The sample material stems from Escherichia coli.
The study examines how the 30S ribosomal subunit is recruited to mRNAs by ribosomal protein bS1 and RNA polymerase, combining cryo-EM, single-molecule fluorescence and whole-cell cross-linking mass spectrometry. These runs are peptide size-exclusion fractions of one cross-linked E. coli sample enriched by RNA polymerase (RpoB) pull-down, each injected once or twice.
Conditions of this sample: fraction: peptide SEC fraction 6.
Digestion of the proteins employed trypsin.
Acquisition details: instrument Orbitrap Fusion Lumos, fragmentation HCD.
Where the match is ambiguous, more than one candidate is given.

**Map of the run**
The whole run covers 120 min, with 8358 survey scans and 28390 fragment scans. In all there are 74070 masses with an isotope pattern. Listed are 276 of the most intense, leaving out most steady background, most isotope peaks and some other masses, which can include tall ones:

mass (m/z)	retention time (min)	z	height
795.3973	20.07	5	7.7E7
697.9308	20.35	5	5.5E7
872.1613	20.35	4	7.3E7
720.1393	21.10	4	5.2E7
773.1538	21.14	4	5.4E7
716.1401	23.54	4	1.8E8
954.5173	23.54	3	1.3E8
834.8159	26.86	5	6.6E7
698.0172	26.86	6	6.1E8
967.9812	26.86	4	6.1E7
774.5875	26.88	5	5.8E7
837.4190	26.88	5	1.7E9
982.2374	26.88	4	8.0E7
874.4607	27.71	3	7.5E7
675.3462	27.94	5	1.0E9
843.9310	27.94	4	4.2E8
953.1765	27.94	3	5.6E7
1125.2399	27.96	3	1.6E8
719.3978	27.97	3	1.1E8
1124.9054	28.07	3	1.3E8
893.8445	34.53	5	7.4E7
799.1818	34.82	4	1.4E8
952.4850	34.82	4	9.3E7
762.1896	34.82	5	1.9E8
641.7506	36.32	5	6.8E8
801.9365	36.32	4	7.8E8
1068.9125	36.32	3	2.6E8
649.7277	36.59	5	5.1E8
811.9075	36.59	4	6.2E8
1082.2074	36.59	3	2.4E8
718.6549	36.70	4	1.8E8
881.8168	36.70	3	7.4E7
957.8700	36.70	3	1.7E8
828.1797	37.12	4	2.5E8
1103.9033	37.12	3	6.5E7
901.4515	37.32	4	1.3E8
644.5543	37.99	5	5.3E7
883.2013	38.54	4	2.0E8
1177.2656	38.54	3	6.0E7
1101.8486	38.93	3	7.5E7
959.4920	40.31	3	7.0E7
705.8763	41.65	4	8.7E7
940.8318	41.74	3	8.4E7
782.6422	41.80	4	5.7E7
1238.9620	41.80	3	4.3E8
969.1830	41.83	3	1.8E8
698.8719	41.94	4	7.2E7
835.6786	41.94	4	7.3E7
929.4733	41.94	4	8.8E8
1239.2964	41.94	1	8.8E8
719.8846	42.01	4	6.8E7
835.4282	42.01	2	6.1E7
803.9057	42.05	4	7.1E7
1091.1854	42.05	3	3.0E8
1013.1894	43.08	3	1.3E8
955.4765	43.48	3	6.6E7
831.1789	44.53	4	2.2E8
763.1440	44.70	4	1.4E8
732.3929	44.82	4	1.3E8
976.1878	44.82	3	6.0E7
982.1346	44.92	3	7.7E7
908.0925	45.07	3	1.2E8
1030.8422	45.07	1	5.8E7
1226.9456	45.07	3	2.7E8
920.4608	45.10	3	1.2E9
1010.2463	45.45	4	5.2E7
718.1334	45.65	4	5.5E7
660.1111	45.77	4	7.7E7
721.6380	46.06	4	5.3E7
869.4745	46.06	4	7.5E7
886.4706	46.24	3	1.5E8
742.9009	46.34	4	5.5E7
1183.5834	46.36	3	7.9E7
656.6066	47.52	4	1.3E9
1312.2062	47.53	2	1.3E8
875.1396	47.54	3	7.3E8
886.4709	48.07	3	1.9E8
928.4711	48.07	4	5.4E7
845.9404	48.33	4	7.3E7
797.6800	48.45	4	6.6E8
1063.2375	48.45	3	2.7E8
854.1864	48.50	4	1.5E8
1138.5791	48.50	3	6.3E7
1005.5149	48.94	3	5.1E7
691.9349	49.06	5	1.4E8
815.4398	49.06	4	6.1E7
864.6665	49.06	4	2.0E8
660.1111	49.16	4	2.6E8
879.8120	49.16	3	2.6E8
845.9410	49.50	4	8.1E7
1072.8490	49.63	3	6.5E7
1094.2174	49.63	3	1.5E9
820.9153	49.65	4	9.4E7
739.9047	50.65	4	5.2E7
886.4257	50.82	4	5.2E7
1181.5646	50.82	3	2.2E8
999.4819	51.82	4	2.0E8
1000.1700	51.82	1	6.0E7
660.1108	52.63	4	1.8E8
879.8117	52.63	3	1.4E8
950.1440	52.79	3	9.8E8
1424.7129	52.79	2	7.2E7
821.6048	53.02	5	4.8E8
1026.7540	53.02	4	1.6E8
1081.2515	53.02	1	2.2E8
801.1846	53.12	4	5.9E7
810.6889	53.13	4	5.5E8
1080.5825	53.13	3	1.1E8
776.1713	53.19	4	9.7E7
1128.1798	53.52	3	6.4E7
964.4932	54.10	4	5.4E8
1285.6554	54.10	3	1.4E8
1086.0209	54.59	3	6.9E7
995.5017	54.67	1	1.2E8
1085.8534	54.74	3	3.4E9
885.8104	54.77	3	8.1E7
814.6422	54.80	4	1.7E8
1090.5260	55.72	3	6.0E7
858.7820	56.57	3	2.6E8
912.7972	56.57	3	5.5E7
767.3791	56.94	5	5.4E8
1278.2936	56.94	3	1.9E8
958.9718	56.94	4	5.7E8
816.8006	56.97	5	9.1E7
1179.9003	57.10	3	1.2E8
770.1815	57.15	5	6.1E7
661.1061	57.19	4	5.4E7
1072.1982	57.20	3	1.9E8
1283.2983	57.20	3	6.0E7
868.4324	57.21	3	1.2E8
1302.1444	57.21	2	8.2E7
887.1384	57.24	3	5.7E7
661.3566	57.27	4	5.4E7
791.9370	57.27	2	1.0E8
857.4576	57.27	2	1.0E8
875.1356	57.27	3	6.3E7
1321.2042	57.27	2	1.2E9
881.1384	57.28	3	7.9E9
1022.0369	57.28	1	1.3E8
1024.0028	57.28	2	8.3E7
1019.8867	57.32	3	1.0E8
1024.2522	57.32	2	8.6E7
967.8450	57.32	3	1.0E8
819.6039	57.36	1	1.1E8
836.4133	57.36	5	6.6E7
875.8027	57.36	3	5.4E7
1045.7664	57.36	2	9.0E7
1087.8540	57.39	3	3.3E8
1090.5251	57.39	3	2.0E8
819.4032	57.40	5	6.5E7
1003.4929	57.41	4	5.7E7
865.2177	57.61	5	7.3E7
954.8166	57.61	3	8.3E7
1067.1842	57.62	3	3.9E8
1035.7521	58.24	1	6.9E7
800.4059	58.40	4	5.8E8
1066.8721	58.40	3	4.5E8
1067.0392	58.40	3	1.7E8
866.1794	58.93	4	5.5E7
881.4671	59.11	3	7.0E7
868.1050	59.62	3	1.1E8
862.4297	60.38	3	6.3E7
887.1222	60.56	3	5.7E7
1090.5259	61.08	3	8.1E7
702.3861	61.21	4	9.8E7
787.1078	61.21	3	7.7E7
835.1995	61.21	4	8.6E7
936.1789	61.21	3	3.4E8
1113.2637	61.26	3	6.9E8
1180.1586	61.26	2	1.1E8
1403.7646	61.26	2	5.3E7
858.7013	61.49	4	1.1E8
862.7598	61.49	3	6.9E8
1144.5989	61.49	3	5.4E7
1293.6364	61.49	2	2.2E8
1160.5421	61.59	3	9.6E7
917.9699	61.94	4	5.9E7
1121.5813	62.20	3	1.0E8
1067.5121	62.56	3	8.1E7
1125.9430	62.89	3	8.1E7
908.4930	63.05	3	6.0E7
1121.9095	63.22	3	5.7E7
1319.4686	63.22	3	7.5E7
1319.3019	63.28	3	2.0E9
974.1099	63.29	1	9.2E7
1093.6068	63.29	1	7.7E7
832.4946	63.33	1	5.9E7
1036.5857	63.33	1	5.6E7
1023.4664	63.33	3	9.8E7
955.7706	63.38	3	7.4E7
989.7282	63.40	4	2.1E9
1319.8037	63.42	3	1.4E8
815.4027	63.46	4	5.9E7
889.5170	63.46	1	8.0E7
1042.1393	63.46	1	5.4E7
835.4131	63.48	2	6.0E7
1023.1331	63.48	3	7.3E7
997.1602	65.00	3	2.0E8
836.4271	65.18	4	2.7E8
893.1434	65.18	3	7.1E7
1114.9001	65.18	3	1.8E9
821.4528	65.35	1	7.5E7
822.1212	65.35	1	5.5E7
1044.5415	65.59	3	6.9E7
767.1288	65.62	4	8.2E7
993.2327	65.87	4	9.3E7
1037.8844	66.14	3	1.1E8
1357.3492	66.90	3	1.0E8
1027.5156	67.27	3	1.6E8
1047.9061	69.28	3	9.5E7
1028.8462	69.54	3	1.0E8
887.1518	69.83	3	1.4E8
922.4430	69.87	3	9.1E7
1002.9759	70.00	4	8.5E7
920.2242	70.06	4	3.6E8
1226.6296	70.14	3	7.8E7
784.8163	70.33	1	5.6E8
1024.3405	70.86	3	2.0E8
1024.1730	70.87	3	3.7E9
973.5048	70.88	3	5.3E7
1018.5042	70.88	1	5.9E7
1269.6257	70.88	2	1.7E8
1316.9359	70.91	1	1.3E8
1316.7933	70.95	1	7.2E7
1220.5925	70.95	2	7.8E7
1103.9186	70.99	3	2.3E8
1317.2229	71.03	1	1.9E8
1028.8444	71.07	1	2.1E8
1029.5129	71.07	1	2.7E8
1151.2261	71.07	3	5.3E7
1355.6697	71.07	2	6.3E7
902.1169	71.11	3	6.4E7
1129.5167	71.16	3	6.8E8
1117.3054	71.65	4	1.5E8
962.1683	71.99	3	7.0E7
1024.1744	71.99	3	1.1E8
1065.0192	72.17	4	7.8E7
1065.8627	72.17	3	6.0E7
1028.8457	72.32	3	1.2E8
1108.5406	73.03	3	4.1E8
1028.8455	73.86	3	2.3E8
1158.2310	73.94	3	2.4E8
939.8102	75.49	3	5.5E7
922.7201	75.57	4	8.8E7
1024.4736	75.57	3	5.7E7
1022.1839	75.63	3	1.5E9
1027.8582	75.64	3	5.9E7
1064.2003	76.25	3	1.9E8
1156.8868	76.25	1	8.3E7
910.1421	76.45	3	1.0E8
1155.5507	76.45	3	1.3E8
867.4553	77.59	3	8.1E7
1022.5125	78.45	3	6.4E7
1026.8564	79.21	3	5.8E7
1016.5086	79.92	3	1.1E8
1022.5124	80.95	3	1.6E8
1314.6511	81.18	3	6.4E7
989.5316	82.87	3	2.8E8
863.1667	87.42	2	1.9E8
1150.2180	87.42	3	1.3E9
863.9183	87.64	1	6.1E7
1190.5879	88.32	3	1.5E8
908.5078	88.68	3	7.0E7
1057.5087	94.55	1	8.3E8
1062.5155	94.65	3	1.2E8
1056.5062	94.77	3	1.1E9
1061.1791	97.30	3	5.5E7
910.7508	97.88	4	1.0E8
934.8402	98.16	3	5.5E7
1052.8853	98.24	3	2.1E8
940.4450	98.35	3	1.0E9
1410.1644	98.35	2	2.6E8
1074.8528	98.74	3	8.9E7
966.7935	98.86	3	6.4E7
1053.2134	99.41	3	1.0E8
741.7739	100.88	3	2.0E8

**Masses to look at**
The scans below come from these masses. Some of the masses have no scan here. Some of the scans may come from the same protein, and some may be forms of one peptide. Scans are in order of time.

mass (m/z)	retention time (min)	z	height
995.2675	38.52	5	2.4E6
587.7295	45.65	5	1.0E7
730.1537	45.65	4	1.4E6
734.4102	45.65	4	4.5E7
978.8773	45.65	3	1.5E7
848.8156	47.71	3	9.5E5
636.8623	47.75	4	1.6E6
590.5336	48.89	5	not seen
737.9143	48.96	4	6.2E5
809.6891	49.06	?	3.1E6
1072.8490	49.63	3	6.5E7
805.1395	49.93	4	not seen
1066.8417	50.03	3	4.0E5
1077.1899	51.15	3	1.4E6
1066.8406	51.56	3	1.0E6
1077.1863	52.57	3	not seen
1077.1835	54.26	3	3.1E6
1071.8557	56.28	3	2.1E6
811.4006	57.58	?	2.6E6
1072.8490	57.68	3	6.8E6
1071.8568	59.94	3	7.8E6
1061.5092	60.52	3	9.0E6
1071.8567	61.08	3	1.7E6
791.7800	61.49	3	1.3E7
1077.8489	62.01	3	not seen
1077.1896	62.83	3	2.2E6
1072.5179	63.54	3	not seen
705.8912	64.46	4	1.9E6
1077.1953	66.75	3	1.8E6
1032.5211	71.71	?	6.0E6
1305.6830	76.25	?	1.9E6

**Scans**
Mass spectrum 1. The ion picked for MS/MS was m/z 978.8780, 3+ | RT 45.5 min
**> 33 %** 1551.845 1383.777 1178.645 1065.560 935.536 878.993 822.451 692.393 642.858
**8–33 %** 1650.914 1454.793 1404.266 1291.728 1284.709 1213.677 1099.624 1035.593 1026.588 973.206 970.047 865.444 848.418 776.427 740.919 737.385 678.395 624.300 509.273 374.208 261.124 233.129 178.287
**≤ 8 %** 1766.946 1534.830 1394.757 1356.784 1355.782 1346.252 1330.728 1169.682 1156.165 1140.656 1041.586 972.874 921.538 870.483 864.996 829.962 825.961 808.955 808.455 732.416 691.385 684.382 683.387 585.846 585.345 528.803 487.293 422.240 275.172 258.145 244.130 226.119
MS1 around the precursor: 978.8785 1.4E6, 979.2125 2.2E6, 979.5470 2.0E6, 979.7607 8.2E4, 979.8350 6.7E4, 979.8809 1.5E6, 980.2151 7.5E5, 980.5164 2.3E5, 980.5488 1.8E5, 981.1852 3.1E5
Possible peptides:
* KDFGKRPQVLDVPYLLSIQLDSFQK (firm)
Protein: DNA-directed RNA polymerase subunit beta (rpoB, P0A8V4)
What each peak is:
692.393 → b12^2+
1065.560 → y9
935.536 → b16^2+
1551.845 → y13
878.993 → b15^2+
1383.777 → b12
1178.645 → y10
642.858 → b11^2+
822.451 → b14^2+
1284.709 → b11
865.444 → y7
776.427 → y13^2+
1291.728 → y11
737.385 → y6
973.206 → precursor-17^3+
1035.593 → b18^2+
740.919 → b13^2+
509.273 → y4
624.300 → y5
261.124 → int(PY)
374.208 → int(PYL)
1454.793 → y12
970.047 → b17-18^2+
1650.914 → y14
1026.588 → b18-18^2+
1213.677 → b21^2+
1099.624 → b19^2+
233.129 → int(PY-28)
848.418 → y7-17
585.846 → b10^2+ isotope
972.874 → precursor-18^3+
825.961 → y14^2+
585.345 → b10^2+
1346.252 → y23^2+
487.293 → int(PYLL)
1156.165 → b20^2+
1394.757 → b24^2+
683.387 → b12-18^2+
1169.682 → b10
275.172 → y2
258.145 → y2-17
732.416 → b6
244.130 → b2
1330.728 → b23^2+
226.119 → b2-18
422.240 → y3
870.483 → b15-17^2+
528.803 → b9^2+
1356.784 → a12 isotope
1534.830 → y13-17
1355.782 → a12

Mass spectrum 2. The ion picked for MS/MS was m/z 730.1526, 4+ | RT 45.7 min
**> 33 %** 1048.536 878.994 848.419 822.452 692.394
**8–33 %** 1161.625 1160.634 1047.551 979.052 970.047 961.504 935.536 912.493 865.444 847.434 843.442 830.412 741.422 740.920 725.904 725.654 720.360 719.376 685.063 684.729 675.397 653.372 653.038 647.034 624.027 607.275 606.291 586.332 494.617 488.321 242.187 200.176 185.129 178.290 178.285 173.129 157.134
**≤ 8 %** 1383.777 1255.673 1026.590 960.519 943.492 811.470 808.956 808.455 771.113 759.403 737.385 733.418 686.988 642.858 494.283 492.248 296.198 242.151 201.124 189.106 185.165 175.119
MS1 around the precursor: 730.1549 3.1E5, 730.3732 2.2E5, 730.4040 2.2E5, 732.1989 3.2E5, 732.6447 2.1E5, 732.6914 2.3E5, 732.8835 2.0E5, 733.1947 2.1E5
Possible peptides: unassigned

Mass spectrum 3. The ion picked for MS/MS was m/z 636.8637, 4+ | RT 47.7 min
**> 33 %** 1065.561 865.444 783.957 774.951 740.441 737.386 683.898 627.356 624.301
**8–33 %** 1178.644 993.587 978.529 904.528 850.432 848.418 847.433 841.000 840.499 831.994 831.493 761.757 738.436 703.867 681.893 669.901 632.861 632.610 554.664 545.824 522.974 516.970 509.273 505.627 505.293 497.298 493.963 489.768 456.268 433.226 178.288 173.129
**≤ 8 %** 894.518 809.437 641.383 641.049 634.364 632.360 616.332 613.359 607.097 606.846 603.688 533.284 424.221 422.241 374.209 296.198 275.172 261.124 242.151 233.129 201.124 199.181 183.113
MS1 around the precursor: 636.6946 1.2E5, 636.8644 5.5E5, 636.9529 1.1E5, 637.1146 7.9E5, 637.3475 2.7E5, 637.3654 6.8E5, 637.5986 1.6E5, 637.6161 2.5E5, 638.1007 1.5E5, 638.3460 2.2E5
Against scan 1, the neutral mass is about 390.19 Da lighter. Recurring here: that scan's y2, y3, y4, y5, y6, y7, y9 and y10. Moved by the same mass, divided by the ion's charge: scan 1's b11 to 894.518 (b8 here), b12 to 993.587 (b9 here), b12^2+ to 497.298 (b9^2+ here), b13^2+ to 545.824 (b10^2+ here), b14^2+ to 627.356 (b11^2+ here).
Possible peptides:
* GKRPQVLDVPYLLSIQLDSFQK (firm)
Protein: DNA-directed RNA polymerase subunit beta (rpoB, P0A8V4)
What each peak is:
683.898 → b12^2+
865.444 → y7
774.951 → b14-18^2+
627.356 → b11^2+
737.386 → y6
783.957 → b14^2+
740.441 → b13^2+
624.301 → y5
1065.561 → y9
848.418 → y7-17
497.298 → b9^2+
522.974 → b14^3+
978.529 → y8
904.528 → b16^2+
993.587 → b9
509.273 → y4
632.610 → precursor-17^4+
841.000 → b15^2+ isotope
545.824 → b10^2+
840.499 → b15^2+
489.768 → y8^2+
831.994 → b15-18^2+ isotope
493.963 → b13^3+
831.493 → b15-18^2+
173.129 → int(LS-28)
632.861 → precursor-17^4+ isotope
433.226 → y7^2+
456.268 → b12^3+
1178.644 → y10
847.433 → y7-18
242.151 → int(IQ)
894.518 → b8
424.221 → y7-18^2+
641.383 → b17^3+ isotope
201.124 → int(LS)
374.209 → int(PYL)
261.124 → int(PY)
533.284 → y9^2+
632.360 → precursor-18^4+
422.241 → y3
233.129 → int(PY-28)
183.113 → int(LS-18)
641.049 → b17^3+
275.172 → y2

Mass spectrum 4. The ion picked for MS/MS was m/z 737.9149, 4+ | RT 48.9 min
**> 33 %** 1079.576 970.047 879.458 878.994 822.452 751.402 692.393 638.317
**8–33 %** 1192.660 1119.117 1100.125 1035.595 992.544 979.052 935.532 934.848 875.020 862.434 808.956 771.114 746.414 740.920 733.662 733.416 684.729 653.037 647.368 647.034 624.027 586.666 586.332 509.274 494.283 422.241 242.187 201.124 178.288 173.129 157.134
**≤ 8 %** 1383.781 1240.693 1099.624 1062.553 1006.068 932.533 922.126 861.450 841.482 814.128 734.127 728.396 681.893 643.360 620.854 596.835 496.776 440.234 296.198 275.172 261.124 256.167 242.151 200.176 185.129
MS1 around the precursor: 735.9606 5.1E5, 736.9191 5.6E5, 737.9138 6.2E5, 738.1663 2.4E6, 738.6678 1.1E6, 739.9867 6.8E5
Possible peptides: unknown

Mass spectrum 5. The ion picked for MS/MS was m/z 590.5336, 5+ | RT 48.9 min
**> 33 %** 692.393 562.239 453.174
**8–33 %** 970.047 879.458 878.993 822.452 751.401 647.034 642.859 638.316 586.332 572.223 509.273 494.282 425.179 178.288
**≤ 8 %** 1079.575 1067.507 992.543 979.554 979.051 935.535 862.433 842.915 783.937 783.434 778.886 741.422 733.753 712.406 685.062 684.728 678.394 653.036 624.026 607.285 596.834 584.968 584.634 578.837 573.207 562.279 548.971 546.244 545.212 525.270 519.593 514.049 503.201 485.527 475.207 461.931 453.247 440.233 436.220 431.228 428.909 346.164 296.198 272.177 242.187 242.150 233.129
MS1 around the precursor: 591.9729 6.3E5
Possible peptides: not identified

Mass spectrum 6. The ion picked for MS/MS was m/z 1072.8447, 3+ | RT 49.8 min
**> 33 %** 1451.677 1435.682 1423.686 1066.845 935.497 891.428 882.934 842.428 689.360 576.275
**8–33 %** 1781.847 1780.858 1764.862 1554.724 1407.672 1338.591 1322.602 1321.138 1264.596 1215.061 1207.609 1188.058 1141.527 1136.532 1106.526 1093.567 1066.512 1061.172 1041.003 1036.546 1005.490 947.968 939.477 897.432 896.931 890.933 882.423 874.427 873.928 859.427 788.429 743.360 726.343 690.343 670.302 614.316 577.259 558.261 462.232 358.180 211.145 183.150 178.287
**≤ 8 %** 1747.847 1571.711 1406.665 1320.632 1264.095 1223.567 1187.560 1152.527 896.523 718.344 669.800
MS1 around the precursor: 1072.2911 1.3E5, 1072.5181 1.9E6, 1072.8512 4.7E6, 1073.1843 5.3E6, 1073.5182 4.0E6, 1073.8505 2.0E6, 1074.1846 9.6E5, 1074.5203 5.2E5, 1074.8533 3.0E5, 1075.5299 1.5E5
Possible peptides: unknown

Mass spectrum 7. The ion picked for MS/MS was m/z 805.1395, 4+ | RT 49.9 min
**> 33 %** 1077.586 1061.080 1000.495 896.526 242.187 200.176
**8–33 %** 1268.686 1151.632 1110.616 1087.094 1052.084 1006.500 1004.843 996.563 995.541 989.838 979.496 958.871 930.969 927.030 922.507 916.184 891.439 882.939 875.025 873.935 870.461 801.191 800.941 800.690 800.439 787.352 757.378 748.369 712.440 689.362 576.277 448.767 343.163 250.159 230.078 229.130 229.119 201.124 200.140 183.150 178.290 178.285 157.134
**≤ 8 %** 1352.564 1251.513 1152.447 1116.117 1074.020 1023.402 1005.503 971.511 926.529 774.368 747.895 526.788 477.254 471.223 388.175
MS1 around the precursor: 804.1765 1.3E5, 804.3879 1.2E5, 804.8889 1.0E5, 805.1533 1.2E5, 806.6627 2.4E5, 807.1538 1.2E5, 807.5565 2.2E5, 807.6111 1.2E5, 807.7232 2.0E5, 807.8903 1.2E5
Possible peptides:
* DIKEQEVYM[Oxidation]GEIPLMTDNGTFVINGTER via the M+2 peak (tentative)
* DIKEQEVYMGEIPLM[Oxidation]TDNGTFVINGTER via the M+2 peak (speculative)
The site of the modification is ambiguous.
Protein: DNA-directed RNA polymerase subunit beta (rpoB, P0A8V4), if the peptide is right
What each peak is (best match):
1006.500 → b8 isotope
689.362 → y6
882.939 → y16^2+
873.935 → y16-18^2+
201.124 → a2
930.969 → y17-17^2+
576.277 → y5
229.119 → b2
1005.503 → b8

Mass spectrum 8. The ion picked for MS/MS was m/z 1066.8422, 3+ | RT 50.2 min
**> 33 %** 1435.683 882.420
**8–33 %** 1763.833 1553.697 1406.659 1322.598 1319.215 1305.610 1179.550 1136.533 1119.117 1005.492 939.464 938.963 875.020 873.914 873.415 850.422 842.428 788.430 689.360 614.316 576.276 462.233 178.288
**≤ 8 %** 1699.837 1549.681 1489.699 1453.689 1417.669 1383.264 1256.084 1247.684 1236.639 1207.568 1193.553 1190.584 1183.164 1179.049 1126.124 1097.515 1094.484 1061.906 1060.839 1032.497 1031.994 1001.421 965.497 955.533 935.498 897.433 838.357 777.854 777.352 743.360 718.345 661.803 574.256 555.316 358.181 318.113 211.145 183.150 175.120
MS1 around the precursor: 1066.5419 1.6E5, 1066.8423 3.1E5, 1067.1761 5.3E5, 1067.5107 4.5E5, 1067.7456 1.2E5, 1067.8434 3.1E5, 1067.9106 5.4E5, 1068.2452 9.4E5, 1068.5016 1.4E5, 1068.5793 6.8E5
Possible peptides:
* DIKEQEVYMGEIPLM[Oxidation]TDN[Ammonia-loss]GTFVINGTER (fair)
Protein: DNA-directed RNA polymerase subunit beta (rpoB, P0A8V4), if the peptide is right
What each peak is:
882.420 → y16^2+
1435.683 → b12
1763.833 → y16
576.276 → y5
1322.598 → b11
689.360 → y6
1406.659 → y13
939.464 → y17^2+ isotope
842.428 → b7
1305.610 → y12
1179.550 → y21^2+ isotope
873.914 → y16-17^2+
788.430 → y7
850.422 → y16-64^2+
938.963 → y17^2+
1553.697 → y14
1005.492 → b8
873.415 → y16-18^2+
1136.533 → b9
462.233 → y4
614.316 → b5
718.345 → b12^2+
358.181 → int(PLM[Oxidation])
1179.049 → y21^2+
1190.584 → y11
1032.497 → y19^2+ isotope
1699.837 → y16-64
935.498 → y8
183.150 → int(IP-28)
1097.515 → y20^2+
777.854 → y14^2+ isotope
574.256 → int(PLM[Oxidation]TD)
1031.994 → y19^2+
661.803 → b11^2+
1489.699 → y14-64
211.145 → int(IP)
318.113 → int(MGE)
777.352 → y14^2+
1193.553 → b10
1060.839 → precursor-18^3+
175.120 → y1
743.360 → b6
1417.669 → b12-18

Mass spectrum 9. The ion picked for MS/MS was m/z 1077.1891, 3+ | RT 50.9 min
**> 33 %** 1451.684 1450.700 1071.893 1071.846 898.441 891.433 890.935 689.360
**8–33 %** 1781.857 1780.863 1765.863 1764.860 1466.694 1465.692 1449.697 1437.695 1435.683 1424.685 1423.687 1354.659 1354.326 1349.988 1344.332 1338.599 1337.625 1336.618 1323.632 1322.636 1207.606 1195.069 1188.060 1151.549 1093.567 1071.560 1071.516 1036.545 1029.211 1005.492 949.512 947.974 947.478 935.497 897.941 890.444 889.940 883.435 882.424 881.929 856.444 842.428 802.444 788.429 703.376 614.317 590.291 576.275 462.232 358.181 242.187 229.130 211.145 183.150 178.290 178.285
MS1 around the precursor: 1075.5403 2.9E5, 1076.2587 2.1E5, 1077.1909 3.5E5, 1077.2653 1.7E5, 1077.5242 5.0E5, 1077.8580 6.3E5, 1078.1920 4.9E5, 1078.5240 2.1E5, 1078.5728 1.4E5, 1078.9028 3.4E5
Possible peptides:
* DIKEQEVYMGE[Methyl]IPLM[Oxidation]TDNGTFVINGTER (good)
Protein: DNA-directed RNA polymerase subunit beta (rpoB, P0A8V4)
What each peak is:
891.433 → y16^2+ isotope
890.935 → y16^2+
1450.700 → b12 isotope
689.360 → y6
1071.846 → precursor-17^3+ isotope
576.275 → y5
1449.697 → b12
1781.857 → y16 isotope
1424.685 → y13 isotope
935.497 → y8
1093.567 → y10
1423.687 → y13
788.429 → y7
882.424 → y16-17^2+
842.428 → b7
614.317 → b5
1780.863 → y16
358.181 → int(PLM[Oxidation])
1207.606 → y11
947.974 → y17^2+ isotope
1337.625 → b11 isotope
1071.516 → precursor-17^3+
1336.618 → b11
1323.632 → y12 isotope
462.232 → y4
1322.636 → y12
947.478 → y17^2+
881.929 → y16-18^2+
1005.492 → b8
1036.545 → y9

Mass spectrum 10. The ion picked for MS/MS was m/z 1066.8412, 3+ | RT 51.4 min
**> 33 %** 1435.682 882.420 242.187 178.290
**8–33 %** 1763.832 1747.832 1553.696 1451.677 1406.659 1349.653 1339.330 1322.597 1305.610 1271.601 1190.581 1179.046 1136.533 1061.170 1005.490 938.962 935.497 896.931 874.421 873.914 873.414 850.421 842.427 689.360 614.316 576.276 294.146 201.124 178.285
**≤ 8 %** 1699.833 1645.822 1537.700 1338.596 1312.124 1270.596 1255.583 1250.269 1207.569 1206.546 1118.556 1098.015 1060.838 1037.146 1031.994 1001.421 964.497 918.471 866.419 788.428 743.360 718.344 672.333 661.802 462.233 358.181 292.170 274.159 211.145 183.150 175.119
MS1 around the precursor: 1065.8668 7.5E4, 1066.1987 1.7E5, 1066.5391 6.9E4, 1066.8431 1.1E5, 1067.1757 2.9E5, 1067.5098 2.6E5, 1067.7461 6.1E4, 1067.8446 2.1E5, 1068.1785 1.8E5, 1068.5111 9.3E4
Against scan 9, the neutral mass is about 31.04 Da lighter. The peaks in common include scan 9's b5, b7, b8, y4, y5, y6, y7 and y8.
Possible peptides:
* DIKEQEVYMGEIPLM[Oxidation]TDN[Ammonia-loss]GTFVINGTER (fair)
Protein: DNA-directed RNA polymerase subunit beta (rpoB, P0A8V4), if the peptide is right
What each peak is:
882.420 → y16^2+
1435.682 → b12
242.187 → int(IK)
1406.659 → y13
1763.832 → y16
1322.597 → b11
576.276 → y5
1305.610 → y12
1061.170 → precursor-17^3+
689.360 → y6
842.427 → b7
938.962 → y17^2+
201.124 → a2
1190.581 → y11
1005.490 → b8
873.914 → y16-17^2+
850.421 → y16-64^2+
614.316 → b5
1553.696 → y14
1136.533 → b9
1179.046 → y21^2+
873.414 → y16-18^2+
935.497 → y8
896.931 → b15^2+
788.428 → y7
1060.838 → precursor-18^3+
661.802 → b11^2+
175.119 → y1
183.150 → int(IP-28)
1031.994 → y19^2+
462.233 → y4
672.333 → y6-17
1255.583 → b22^2+
743.360 → b6
718.344 → b12^2+
918.471 → y8-17
211.145 → int(IP)
358.181 → int(PLM[Oxidation])
1699.833 → y16-64
1312.124 → b23^2+
1645.822 → b14

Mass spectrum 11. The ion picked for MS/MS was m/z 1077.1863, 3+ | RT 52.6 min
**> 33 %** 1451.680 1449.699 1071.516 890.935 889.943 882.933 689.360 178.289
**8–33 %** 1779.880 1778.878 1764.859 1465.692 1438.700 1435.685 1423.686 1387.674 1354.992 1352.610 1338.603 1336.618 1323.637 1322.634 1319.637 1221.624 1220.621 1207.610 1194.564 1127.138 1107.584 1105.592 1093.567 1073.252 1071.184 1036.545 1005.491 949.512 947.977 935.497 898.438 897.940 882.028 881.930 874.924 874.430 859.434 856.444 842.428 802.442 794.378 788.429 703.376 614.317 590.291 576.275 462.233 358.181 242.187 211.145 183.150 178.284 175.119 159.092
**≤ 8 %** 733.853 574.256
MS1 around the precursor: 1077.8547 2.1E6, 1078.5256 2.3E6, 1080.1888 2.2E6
Possible peptides: unknown

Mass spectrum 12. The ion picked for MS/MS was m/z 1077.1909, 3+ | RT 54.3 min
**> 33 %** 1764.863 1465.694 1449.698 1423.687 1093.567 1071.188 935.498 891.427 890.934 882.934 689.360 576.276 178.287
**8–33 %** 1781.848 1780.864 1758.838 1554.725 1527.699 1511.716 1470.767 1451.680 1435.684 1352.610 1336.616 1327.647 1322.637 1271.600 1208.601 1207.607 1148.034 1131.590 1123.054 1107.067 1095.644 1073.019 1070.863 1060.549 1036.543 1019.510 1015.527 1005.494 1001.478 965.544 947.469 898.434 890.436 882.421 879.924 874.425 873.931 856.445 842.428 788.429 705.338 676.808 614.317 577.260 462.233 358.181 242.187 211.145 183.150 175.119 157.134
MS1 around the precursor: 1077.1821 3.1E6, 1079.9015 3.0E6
Possible peptides:
* DIKEQEVYM[Oxidation]GE[Methyl]IPLMTDNGTFVINGTER (tentative)
* DIKEQE[Methyl]VYM[Oxidation]GEIPLMTDNGTFVINGTER (tentative)
The site of the modification is ambiguous.
Protein: DNA-directed RNA polymerase subunit beta (rpoB, P0A8V4)
What each peak is (best match):
882.934 → y16^2+
1465.694 → b12
935.498 → y8
689.360 → y6
1764.863 → y16
1423.687 → y13
576.276 → y5
1071.188 → precursor-18^3+
1093.567 → y10
788.429 → y7
842.428 → b7
1352.610 → b11
211.145 → int(IP)
614.317 → b5
242.187 → int(IK)
462.233 → y4
874.425 → y16-17^2+
1005.494 → b8
1322.637 → y12
175.119 → y1
1554.725 → y14
1208.601 → y11 isotope
1036.543 → y9
1207.607 → y11
1148.034 → b20^2+
873.931 → y16-18^2+
1327.647 → b23^2+
676.808 → b11^2+
183.150 → int(IP-28)

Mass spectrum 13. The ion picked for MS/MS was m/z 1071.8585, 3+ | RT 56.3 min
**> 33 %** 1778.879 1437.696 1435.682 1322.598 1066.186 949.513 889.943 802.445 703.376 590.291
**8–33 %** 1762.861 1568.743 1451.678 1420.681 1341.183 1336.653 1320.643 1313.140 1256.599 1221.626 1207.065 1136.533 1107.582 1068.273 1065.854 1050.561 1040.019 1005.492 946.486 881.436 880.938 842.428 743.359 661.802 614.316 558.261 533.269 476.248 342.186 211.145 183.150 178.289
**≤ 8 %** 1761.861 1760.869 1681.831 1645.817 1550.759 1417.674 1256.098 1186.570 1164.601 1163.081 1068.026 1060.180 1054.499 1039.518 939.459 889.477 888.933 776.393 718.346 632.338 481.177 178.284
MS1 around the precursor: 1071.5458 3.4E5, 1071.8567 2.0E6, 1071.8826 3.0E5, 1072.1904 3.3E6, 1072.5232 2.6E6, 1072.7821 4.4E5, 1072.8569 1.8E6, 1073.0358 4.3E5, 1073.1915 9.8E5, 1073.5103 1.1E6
Relative to scan 9, this peptide measures about 15.99 Da lighter. The peaks in common include that scan's b5, b7 and b8.
Possible peptides:
* DIKEQEVYMGEIPLMTDNGTFVINGTE[Methyl]R (good)
Protein: DNA-directed RNA polymerase subunit beta (rpoB, P0A8V4)
What each peak is:
889.943 → y16^2+
1435.682 → b12
1437.696 → y13
1322.598 → b11
1778.879 → y16
949.513 → y8
703.376 → y6
802.445 → y7
1066.186 → precursor-17^3+
590.291 → y5
1107.582 → y10
842.428 → b7
1336.653 → y12
881.436 → y16-17^2+
1221.626 → y11
1136.533 → b9
1005.492 → b8
1568.743 → y14
211.145 → int(IP)
1050.561 → y9
476.248 → y4
946.486 → y17^2+
183.150 → int(IP-28)
1065.854 → precursor-18^3+
614.316 → b5
1762.861 → y16-17 isotope
1256.599 → b22^2+ isotope
558.261 → int(PLMTD)
880.938 → y16-18^2+
661.802 → b11^2+
1040.019 → y19^2+ isotope
1420.681 → y13-17
743.359 → b6
342.186 → int(PLM)
718.346 → b12^2+
1761.861 → y16-17
888.933 → b15^2+
1256.098 → b22^2+
1645.817 → b14
939.459 → b16^2+
1417.674 → b12-18
1039.518 → y19^2+
1760.869 → y16-18
1186.570 → y21^2+
1681.831 → y15
481.177 → int(YMGE)

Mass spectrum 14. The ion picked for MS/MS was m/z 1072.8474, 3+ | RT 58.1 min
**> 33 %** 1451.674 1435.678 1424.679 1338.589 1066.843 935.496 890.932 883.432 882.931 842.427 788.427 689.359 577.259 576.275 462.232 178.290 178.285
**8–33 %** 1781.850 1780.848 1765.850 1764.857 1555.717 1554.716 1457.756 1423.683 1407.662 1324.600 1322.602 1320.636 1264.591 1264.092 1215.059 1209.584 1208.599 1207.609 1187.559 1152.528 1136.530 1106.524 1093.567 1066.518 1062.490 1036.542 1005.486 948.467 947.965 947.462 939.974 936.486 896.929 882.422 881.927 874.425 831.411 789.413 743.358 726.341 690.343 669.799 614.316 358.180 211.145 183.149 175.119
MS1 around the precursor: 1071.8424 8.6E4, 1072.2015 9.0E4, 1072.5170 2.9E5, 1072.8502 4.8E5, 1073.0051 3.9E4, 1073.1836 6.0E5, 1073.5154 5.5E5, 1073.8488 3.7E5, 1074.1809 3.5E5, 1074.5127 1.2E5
Compared with scan 9, this peptide measures about 13.03 Da lighter. The peaks in common include that scan's b8, y4, y5, y6, y7, y8, y9 and y10.
Possible peptides:
* DIKEQEVYM[Oxidation]GEIPLMTDN[Deamidated]GTFVINGTER (fair)
* DIKEQEVYM[Oxidation]GEIPLMTDNGTFVINGTER via the M+1 peak (speculative)
Deamidation and a 13C precursor both add about 1 Da.
Protein: DNA-directed RNA polymerase subunit beta (rpoB, P0A8V4)
What each peak is (best match):
1451.674 → b12
883.432 → y16^2+
1066.843 → precursor-18^3+
689.359 → y6
462.232 → y4
935.496 → y8
842.427 → b7
576.275 → y5
1424.679 → y13
1338.589 → b11
788.427 → y7
614.316 → b5
1005.486 → b8
1423.683 → a12
1765.850 → y16
1093.567 → y10
1208.599 → y11
948.467 → b16^2+ 2nd isotope
211.145 → int(IP)
1264.591 → b22^2+
183.149 → int(IP-28)
726.341 → b12^2+
947.965 → b16^2+ isotope
743.358 → b6
896.929 → b15^2+
1036.542 → y9
874.425 → y16-18^2+
175.119 → y1
1555.717 → y14
947.462 → b16^2+
669.799 → b11^2+
1152.528 → b9
1106.524 → y20^2+
1215.059 → b21^2+
831.411 → b14^2+
1062.490 → b18^2+
939.974 → y17^2+

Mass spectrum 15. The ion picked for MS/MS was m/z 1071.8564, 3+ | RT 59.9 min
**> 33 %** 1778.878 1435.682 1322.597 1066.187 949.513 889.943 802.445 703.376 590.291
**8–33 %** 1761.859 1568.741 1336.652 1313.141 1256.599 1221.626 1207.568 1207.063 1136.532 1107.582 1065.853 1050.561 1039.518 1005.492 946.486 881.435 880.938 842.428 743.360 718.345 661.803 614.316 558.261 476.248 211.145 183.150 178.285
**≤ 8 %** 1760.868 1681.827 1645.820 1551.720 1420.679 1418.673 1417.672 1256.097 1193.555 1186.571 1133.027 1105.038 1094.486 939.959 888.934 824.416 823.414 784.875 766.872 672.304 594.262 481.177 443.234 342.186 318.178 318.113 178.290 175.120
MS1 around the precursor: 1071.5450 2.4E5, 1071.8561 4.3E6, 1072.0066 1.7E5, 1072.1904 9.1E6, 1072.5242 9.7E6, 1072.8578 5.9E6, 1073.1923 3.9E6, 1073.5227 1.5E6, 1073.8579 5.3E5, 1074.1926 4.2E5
The same precursor as scan 13, but 4 min later. Recurring here: scan 13's y12, y14, y15, y16, y16^2+, y17^2+, y19^2+ and y21^2+.
Possible peptides:
* DIKEQEVYMGEIPLMTDNGTFVINGTE[Methyl]R (good)
Protein: DNA-directed RNA polymerase subunit beta (rpoB, P0A8V4)
What each peak is:
889.943 → y16^2+
1435.682 → b12
1322.597 → b11
703.376 → y6
1778.878 → y16
590.291 → y5
949.513 → y8
802.445 → y7
1066.187 → precursor-17^3+
842.428 → b7
1107.582 → y10
1336.652 → y12
881.435 → y16-17^2+
1221.626 → y11
1136.532 → b9
1005.492 → b8
1568.741 → y14
476.248 → y4
614.316 → b5
211.145 → int(IP)
946.486 → y17^2+
1256.599 → b22^2+ isotope
1065.853 → precursor-18^3+
1050.561 → y9
880.938 → y16-18^2+
718.345 → b12^2+
661.803 → b11^2+
1761.859 → y16-17
183.150 → int(IP-28)
558.261 → int(PLMTD)
743.360 → b6
1039.518 → y19^2+
1256.097 → b22^2+
1420.679 → y13-17
888.934 → b15^2+
1186.571 → y21^2+
342.186 → int(PLM)
1193.555 → b10
1645.820 → b14
766.872 → b13^2+
318.113 → int(MGE)
1418.673 → b12-18 isotope
1417.672 → b12-18
318.178 → y2
481.177 → int(YMGE)
784.875 → y14^2+
1133.027 → b20^2+
672.304 → int(PLMTDN)
824.416 → b7-18
1105.038 → y20^2+
1760.868 → y16-18
175.120 → y1
1681.827 → y15
1551.720 → y14-17
823.414 → b14^2+
443.234 → int(PLMT)

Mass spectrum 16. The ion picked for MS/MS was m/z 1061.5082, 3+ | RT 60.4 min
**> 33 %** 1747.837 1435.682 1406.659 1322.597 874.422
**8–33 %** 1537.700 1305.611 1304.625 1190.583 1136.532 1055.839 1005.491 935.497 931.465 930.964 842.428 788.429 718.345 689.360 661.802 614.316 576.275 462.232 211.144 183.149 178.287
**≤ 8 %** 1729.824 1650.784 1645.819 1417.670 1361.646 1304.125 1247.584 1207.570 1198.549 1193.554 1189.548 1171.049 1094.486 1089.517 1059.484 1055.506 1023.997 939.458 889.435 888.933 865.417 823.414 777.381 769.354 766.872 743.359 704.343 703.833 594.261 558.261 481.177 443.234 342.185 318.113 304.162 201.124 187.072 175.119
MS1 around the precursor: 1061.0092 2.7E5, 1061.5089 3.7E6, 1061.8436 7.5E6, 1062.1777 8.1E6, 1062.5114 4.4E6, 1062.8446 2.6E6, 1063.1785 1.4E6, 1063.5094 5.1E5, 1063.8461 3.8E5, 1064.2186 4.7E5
Compared with scan 15, the neutral mass is about 31.04 Da lighter. Recurring here: scan 15's b11^2+, b12, b12^2+, b13^2+, b14, b14^2+, b15^2+ and y1. Moved by the same mass, divided by the ion's charge: that scan's y11 to 1190.583, y12 to 1305.611, y14 to 1537.700, y14^2+ to 769.354, y15 to 1650.784.
Possible peptides:
* DIKEQEVYMGEIPLMTDN[Ammonia-loss]GTFVINGTER (fair)
Protein: DNA-directed RNA polymerase subunit beta (rpoB, P0A8V4), if the peptide is right
What each peak is:
874.422 → y16^2+
1435.682 → b12
1747.837 → y16
1406.659 → y13
1322.597 → b11
689.360 → y6
1305.611 → y12
576.275 → y5
1537.700 → y14
842.428 → b7
1055.839 → precursor-17^3+
788.429 → y7
931.465 → y17^2+ isotope
661.802 → b11^2+
1190.583 → y11
211.144 → int(IP)
1005.491 → b8
1136.532 → b9
718.345 → b12^2+
930.964 → y17^2+
183.149 → int(IP-28)
614.316 → b5
935.497 → y8
462.232 → y4
1304.625 → b23^2+ isotope
865.417 → y16-18^2+
889.435 → b15^2+ isotope
769.354 → y14^2+
1650.784 → y15
1023.997 → y19^2+
342.185 → int(PLM)
1171.049 → y21^2+
1247.584 → b22^2+
888.933 → b15^2+
743.359 → b6
481.177 → int(YMGE)
318.113 → int(MGE)
1304.125 → b23^2+
823.414 → b14^2+
558.261 → y5-18
1089.517 → y20^2+
1193.554 → b10
1729.824 → y16-18
1417.670 → b12-18
766.872 → b13^2+
304.162 → y2
939.458 → b16^2+
175.119 → y1
201.124 → a2
443.234 → int(PLMT)
703.833 → y13^2+
1055.506 → precursor-18^3+
1645.819 → b14
187.072 → int(GE)

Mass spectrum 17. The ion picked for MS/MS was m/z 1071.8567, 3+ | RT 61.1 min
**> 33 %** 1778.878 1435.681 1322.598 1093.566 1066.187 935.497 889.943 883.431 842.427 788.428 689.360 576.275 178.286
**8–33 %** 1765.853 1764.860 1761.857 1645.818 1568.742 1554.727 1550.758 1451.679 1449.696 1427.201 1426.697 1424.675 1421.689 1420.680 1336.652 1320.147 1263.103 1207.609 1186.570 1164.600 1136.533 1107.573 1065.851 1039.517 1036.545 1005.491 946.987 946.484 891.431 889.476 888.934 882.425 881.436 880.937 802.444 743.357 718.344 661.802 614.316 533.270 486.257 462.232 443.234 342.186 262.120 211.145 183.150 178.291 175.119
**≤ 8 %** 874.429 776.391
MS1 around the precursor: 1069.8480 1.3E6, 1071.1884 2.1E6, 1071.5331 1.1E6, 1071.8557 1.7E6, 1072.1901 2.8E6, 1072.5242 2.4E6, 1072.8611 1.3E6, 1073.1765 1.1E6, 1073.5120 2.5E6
Possible peptides: no confident match

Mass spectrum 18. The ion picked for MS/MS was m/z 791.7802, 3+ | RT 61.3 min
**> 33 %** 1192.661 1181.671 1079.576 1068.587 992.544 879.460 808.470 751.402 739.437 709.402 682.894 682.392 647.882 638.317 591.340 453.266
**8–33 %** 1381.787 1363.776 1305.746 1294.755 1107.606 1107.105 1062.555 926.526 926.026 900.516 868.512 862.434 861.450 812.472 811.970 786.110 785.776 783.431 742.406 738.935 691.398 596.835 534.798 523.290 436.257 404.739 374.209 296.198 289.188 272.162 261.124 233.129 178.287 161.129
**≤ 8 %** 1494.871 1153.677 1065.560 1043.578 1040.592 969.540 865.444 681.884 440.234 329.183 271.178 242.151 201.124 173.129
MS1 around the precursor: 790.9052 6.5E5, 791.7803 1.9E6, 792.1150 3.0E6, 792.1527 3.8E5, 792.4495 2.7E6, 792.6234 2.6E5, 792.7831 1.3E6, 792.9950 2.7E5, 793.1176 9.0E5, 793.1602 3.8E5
Possible peptides: unassigned

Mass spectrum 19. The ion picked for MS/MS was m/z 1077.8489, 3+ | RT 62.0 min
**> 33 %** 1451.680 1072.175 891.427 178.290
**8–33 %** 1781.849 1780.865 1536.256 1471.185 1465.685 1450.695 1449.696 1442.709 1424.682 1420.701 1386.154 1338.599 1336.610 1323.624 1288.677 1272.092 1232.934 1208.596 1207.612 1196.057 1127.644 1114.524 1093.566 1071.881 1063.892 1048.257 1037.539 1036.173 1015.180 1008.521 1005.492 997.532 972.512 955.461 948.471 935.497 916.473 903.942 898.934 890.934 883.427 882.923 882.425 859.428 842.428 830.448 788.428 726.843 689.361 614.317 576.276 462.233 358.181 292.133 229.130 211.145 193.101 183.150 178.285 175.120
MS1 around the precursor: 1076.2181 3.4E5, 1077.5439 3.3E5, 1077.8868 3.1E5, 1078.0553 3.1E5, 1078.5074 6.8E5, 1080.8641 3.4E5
Relative to scan 9, the neutral mass is about 1.98 Da heavier. The peaks in common include that scan's y5, y6, y7, y8, y10, y11, y16 and y16^2+. Shifted by that mass: scan 9's b11 to 1338.599, b12 to 1451.680.
Possible peptides:
* DIKEQEVYM[Oxidation]GEIPLM[Oxidation]TDNGTFVINGTER (firm)
Protein: DNA-directed RNA polymerase subunit beta (rpoB, P0A8V4)
What each peak is:
1451.680 → b12
1072.175 → precursor-17^3+
890.934 → y16^2+
883.427 → y16-17^2+ 2nd isotope
842.428 → b7
576.276 → y5
462.233 → y4
689.361 → y6
882.923 → y16-17^2+ isotope
935.497 → y8
1093.566 → y10
614.317 → b5
882.425 → y16-17^2+
1338.599 → b11
1005.492 → b8
358.181 → int(PLM[Oxidation])
788.428 → y7
175.120 → y1
1780.865 → y16
955.461 → b16^2+
1207.612 → y11
1272.092 → b22^2+

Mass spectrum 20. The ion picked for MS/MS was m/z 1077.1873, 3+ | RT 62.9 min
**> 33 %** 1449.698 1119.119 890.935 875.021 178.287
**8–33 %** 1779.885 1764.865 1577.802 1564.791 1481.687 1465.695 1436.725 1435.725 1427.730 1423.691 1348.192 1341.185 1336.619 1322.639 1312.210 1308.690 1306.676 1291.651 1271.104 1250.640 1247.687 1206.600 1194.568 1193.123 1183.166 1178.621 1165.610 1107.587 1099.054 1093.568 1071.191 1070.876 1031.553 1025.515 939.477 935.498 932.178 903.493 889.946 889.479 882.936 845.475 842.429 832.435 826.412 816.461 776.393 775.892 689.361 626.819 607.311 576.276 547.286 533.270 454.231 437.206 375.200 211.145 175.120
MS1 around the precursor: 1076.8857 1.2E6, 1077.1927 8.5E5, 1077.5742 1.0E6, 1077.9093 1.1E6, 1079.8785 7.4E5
Possible peptides:
* DIKEQEVYM[Oxidation]GE[Methyl]IPLMTDNGTFVINGTER (speculative)
* DIKEQEVYMGE[Methyl]IPLM[Oxidation]TDNGTFVINGTER (speculative)
The site of the modification is ambiguous.
Protein: DNA-directed RNA polymerase subunit beta (rpoB, P0A8V4), if the peptide is right
What each peak is (best match):
882.936 → y16^2+
1465.695 → b12
1071.191 → precursor-18^3+
547.286 → y10^2+
1423.691 → y13
576.276 → y5
1093.568 → y10
1764.865 → y16
689.361 → y6
939.477 → y17^2+
935.498 → y8
842.429 → b7
175.120 → y1
1194.568 → y21^2+
1271.104 → b22^2+
1322.639 → y12

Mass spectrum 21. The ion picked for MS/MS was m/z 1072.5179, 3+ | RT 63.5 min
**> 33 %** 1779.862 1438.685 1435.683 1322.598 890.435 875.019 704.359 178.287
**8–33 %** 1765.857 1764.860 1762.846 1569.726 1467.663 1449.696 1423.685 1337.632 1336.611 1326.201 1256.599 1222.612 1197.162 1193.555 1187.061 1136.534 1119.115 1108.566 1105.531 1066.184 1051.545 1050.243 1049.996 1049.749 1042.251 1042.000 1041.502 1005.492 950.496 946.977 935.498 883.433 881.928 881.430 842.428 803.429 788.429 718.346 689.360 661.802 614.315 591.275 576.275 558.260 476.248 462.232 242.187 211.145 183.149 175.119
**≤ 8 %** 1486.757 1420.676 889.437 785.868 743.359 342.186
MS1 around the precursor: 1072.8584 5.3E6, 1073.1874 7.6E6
Against scan 19, this peptide measures about 15.99 Da lighter. Recurring here: that scan's b7, b8, y1, y4, y5, y6, y7 and y8. Shifted by that mass: scan 19's b11 to 1322.598, b12 to 1435.683.
Possible peptides:
* DIKEQEVYMGEIPLM[Oxidation]TDNGTFVINGTER (firm)
Protein: DNA-directed RNA polymerase subunit beta (rpoB, P0A8V4)
What each peak is:
1435.683 → b12
1322.598 → b11
842.428 → b7
881.928 → y16-18^2+
1005.492 → b8
1136.534 → b9
576.275 → y5
1423.685 → y13
689.360 → y6
661.802 → b11^2+
462.232 → y4
614.315 → b5
558.260 → y5-18
175.119 → y1
1193.555 → b10
718.346 → b12^2+
935.498 → y8
788.429 → y7
1762.846 → y16-18
785.868 → y14^2+
743.359 → b6

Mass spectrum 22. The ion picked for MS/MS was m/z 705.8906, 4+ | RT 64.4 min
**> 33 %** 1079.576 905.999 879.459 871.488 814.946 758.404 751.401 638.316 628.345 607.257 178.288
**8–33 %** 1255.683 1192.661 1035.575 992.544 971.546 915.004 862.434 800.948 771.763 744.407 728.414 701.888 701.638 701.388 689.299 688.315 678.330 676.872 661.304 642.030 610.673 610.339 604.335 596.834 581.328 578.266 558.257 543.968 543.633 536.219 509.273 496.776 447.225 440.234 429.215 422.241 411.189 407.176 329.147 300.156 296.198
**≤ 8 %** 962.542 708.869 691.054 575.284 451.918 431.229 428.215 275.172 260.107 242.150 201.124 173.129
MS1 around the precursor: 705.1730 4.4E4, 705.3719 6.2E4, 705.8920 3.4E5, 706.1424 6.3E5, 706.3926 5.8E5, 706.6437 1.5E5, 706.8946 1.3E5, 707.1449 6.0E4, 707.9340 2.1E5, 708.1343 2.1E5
Possible peptides: no confident match

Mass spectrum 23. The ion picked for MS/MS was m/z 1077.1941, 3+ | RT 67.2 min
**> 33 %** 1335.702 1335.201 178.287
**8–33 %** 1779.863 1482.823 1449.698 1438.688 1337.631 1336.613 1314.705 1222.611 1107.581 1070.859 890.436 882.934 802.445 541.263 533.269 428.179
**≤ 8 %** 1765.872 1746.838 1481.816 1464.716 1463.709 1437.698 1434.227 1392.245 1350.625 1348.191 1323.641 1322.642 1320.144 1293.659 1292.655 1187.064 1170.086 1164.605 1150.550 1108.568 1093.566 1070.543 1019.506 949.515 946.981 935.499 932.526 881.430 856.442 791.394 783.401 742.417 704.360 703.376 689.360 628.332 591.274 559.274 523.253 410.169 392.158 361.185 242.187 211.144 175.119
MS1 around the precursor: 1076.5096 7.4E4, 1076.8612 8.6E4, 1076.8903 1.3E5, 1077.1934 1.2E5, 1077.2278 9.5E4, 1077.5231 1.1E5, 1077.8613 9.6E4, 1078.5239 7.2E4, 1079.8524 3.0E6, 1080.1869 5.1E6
Possible peptides: no peptide assigned

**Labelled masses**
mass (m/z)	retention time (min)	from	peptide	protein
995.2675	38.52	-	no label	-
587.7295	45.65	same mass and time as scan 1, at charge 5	KDFGKRPQVLDVPYLLSIQLDSFQK	rpoB
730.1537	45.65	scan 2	no label	-
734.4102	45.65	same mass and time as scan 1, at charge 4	KDFGKRPQVLDVPYLLSIQLDSFQK	rpoB
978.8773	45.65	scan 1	KDFGKRPQVLDVPYLLSIQLDSFQK	rpoB
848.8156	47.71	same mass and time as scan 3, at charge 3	GKRPQVLDVPYLLSIQLDSFQK	rpoB
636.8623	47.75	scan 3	GKRPQVLDVPYLLSIQLDSFQK	rpoB
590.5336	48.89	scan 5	no label	-
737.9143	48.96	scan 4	no label	-
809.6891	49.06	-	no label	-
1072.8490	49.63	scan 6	no label	-
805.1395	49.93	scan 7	DIKEQEVYM[Oxidation]GEIPLMTDNGTFVINGTER via the M+2 peak (only a guess)	rpoB, if the peptide is right
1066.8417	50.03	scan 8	DIKEQEVYMGEIPLM[Oxidation]TDN[Ammonia-loss]GTFVINGTER (uncertain)	rpoB, if the peptide is right
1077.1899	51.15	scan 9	DIKEQEVYMGE[Methyl]IPLM[Oxidation]TDNGTFVINGTER	rpoB
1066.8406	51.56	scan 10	DIKEQEVYMGEIPLM[Oxidation]TDN[Ammonia-loss]GTFVINGTER (uncertain)	rpoB, if the peptide is right
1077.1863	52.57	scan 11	no label	-
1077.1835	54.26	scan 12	DIKEQEVYM[Oxidation]GE[Methyl]IPLMTDNGTFVINGTER (site uncertain)	rpoB
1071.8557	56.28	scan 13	DIKEQEVYMGEIPLMTDNGTFVINGTE[Methyl]R	rpoB
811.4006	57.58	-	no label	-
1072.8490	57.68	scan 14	DIKEQEVYM[Oxidation]GEIPLMTDN[Deamidated]GTFVINGTER (uncertain)	rpoB
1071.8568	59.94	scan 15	DIKEQEVYMGEIPLMTDNGTFVINGTE[Methyl]R	rpoB
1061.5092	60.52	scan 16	DIKEQEVYMGEIPLMTDN[Ammonia-loss]GTFVINGTER (uncertain)	rpoB, if the peptide is right
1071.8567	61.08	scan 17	no label	-
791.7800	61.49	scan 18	no label	-
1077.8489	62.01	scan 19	DIKEQEVYM[Oxidation]GEIPLM[Oxidation]TDNGTFVINGTER	rpoB
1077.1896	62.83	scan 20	DIKEQEVYM[Oxidation]GE[Methyl]IPLMTDNGTFVINGTER (only a guess)	rpoB, if the peptide is right
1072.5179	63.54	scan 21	DIKEQEVYMGEIPLM[Oxidation]TDNGTFVINGTER	rpoB
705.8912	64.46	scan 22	no label	-
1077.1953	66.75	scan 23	no label	-
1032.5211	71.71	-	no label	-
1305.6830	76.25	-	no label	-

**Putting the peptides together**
- Scans 1, 3, 9, 12, 13, 14, 15, 19 and 21: 3 peptides of DNA-directed RNA polymerase subunit beta (rpoB, P0A8V4). These scans cover residues 13-37 and 116-143 of its 1342 residues. Scans 7, 8, 10, 16 and 20 may belong here too.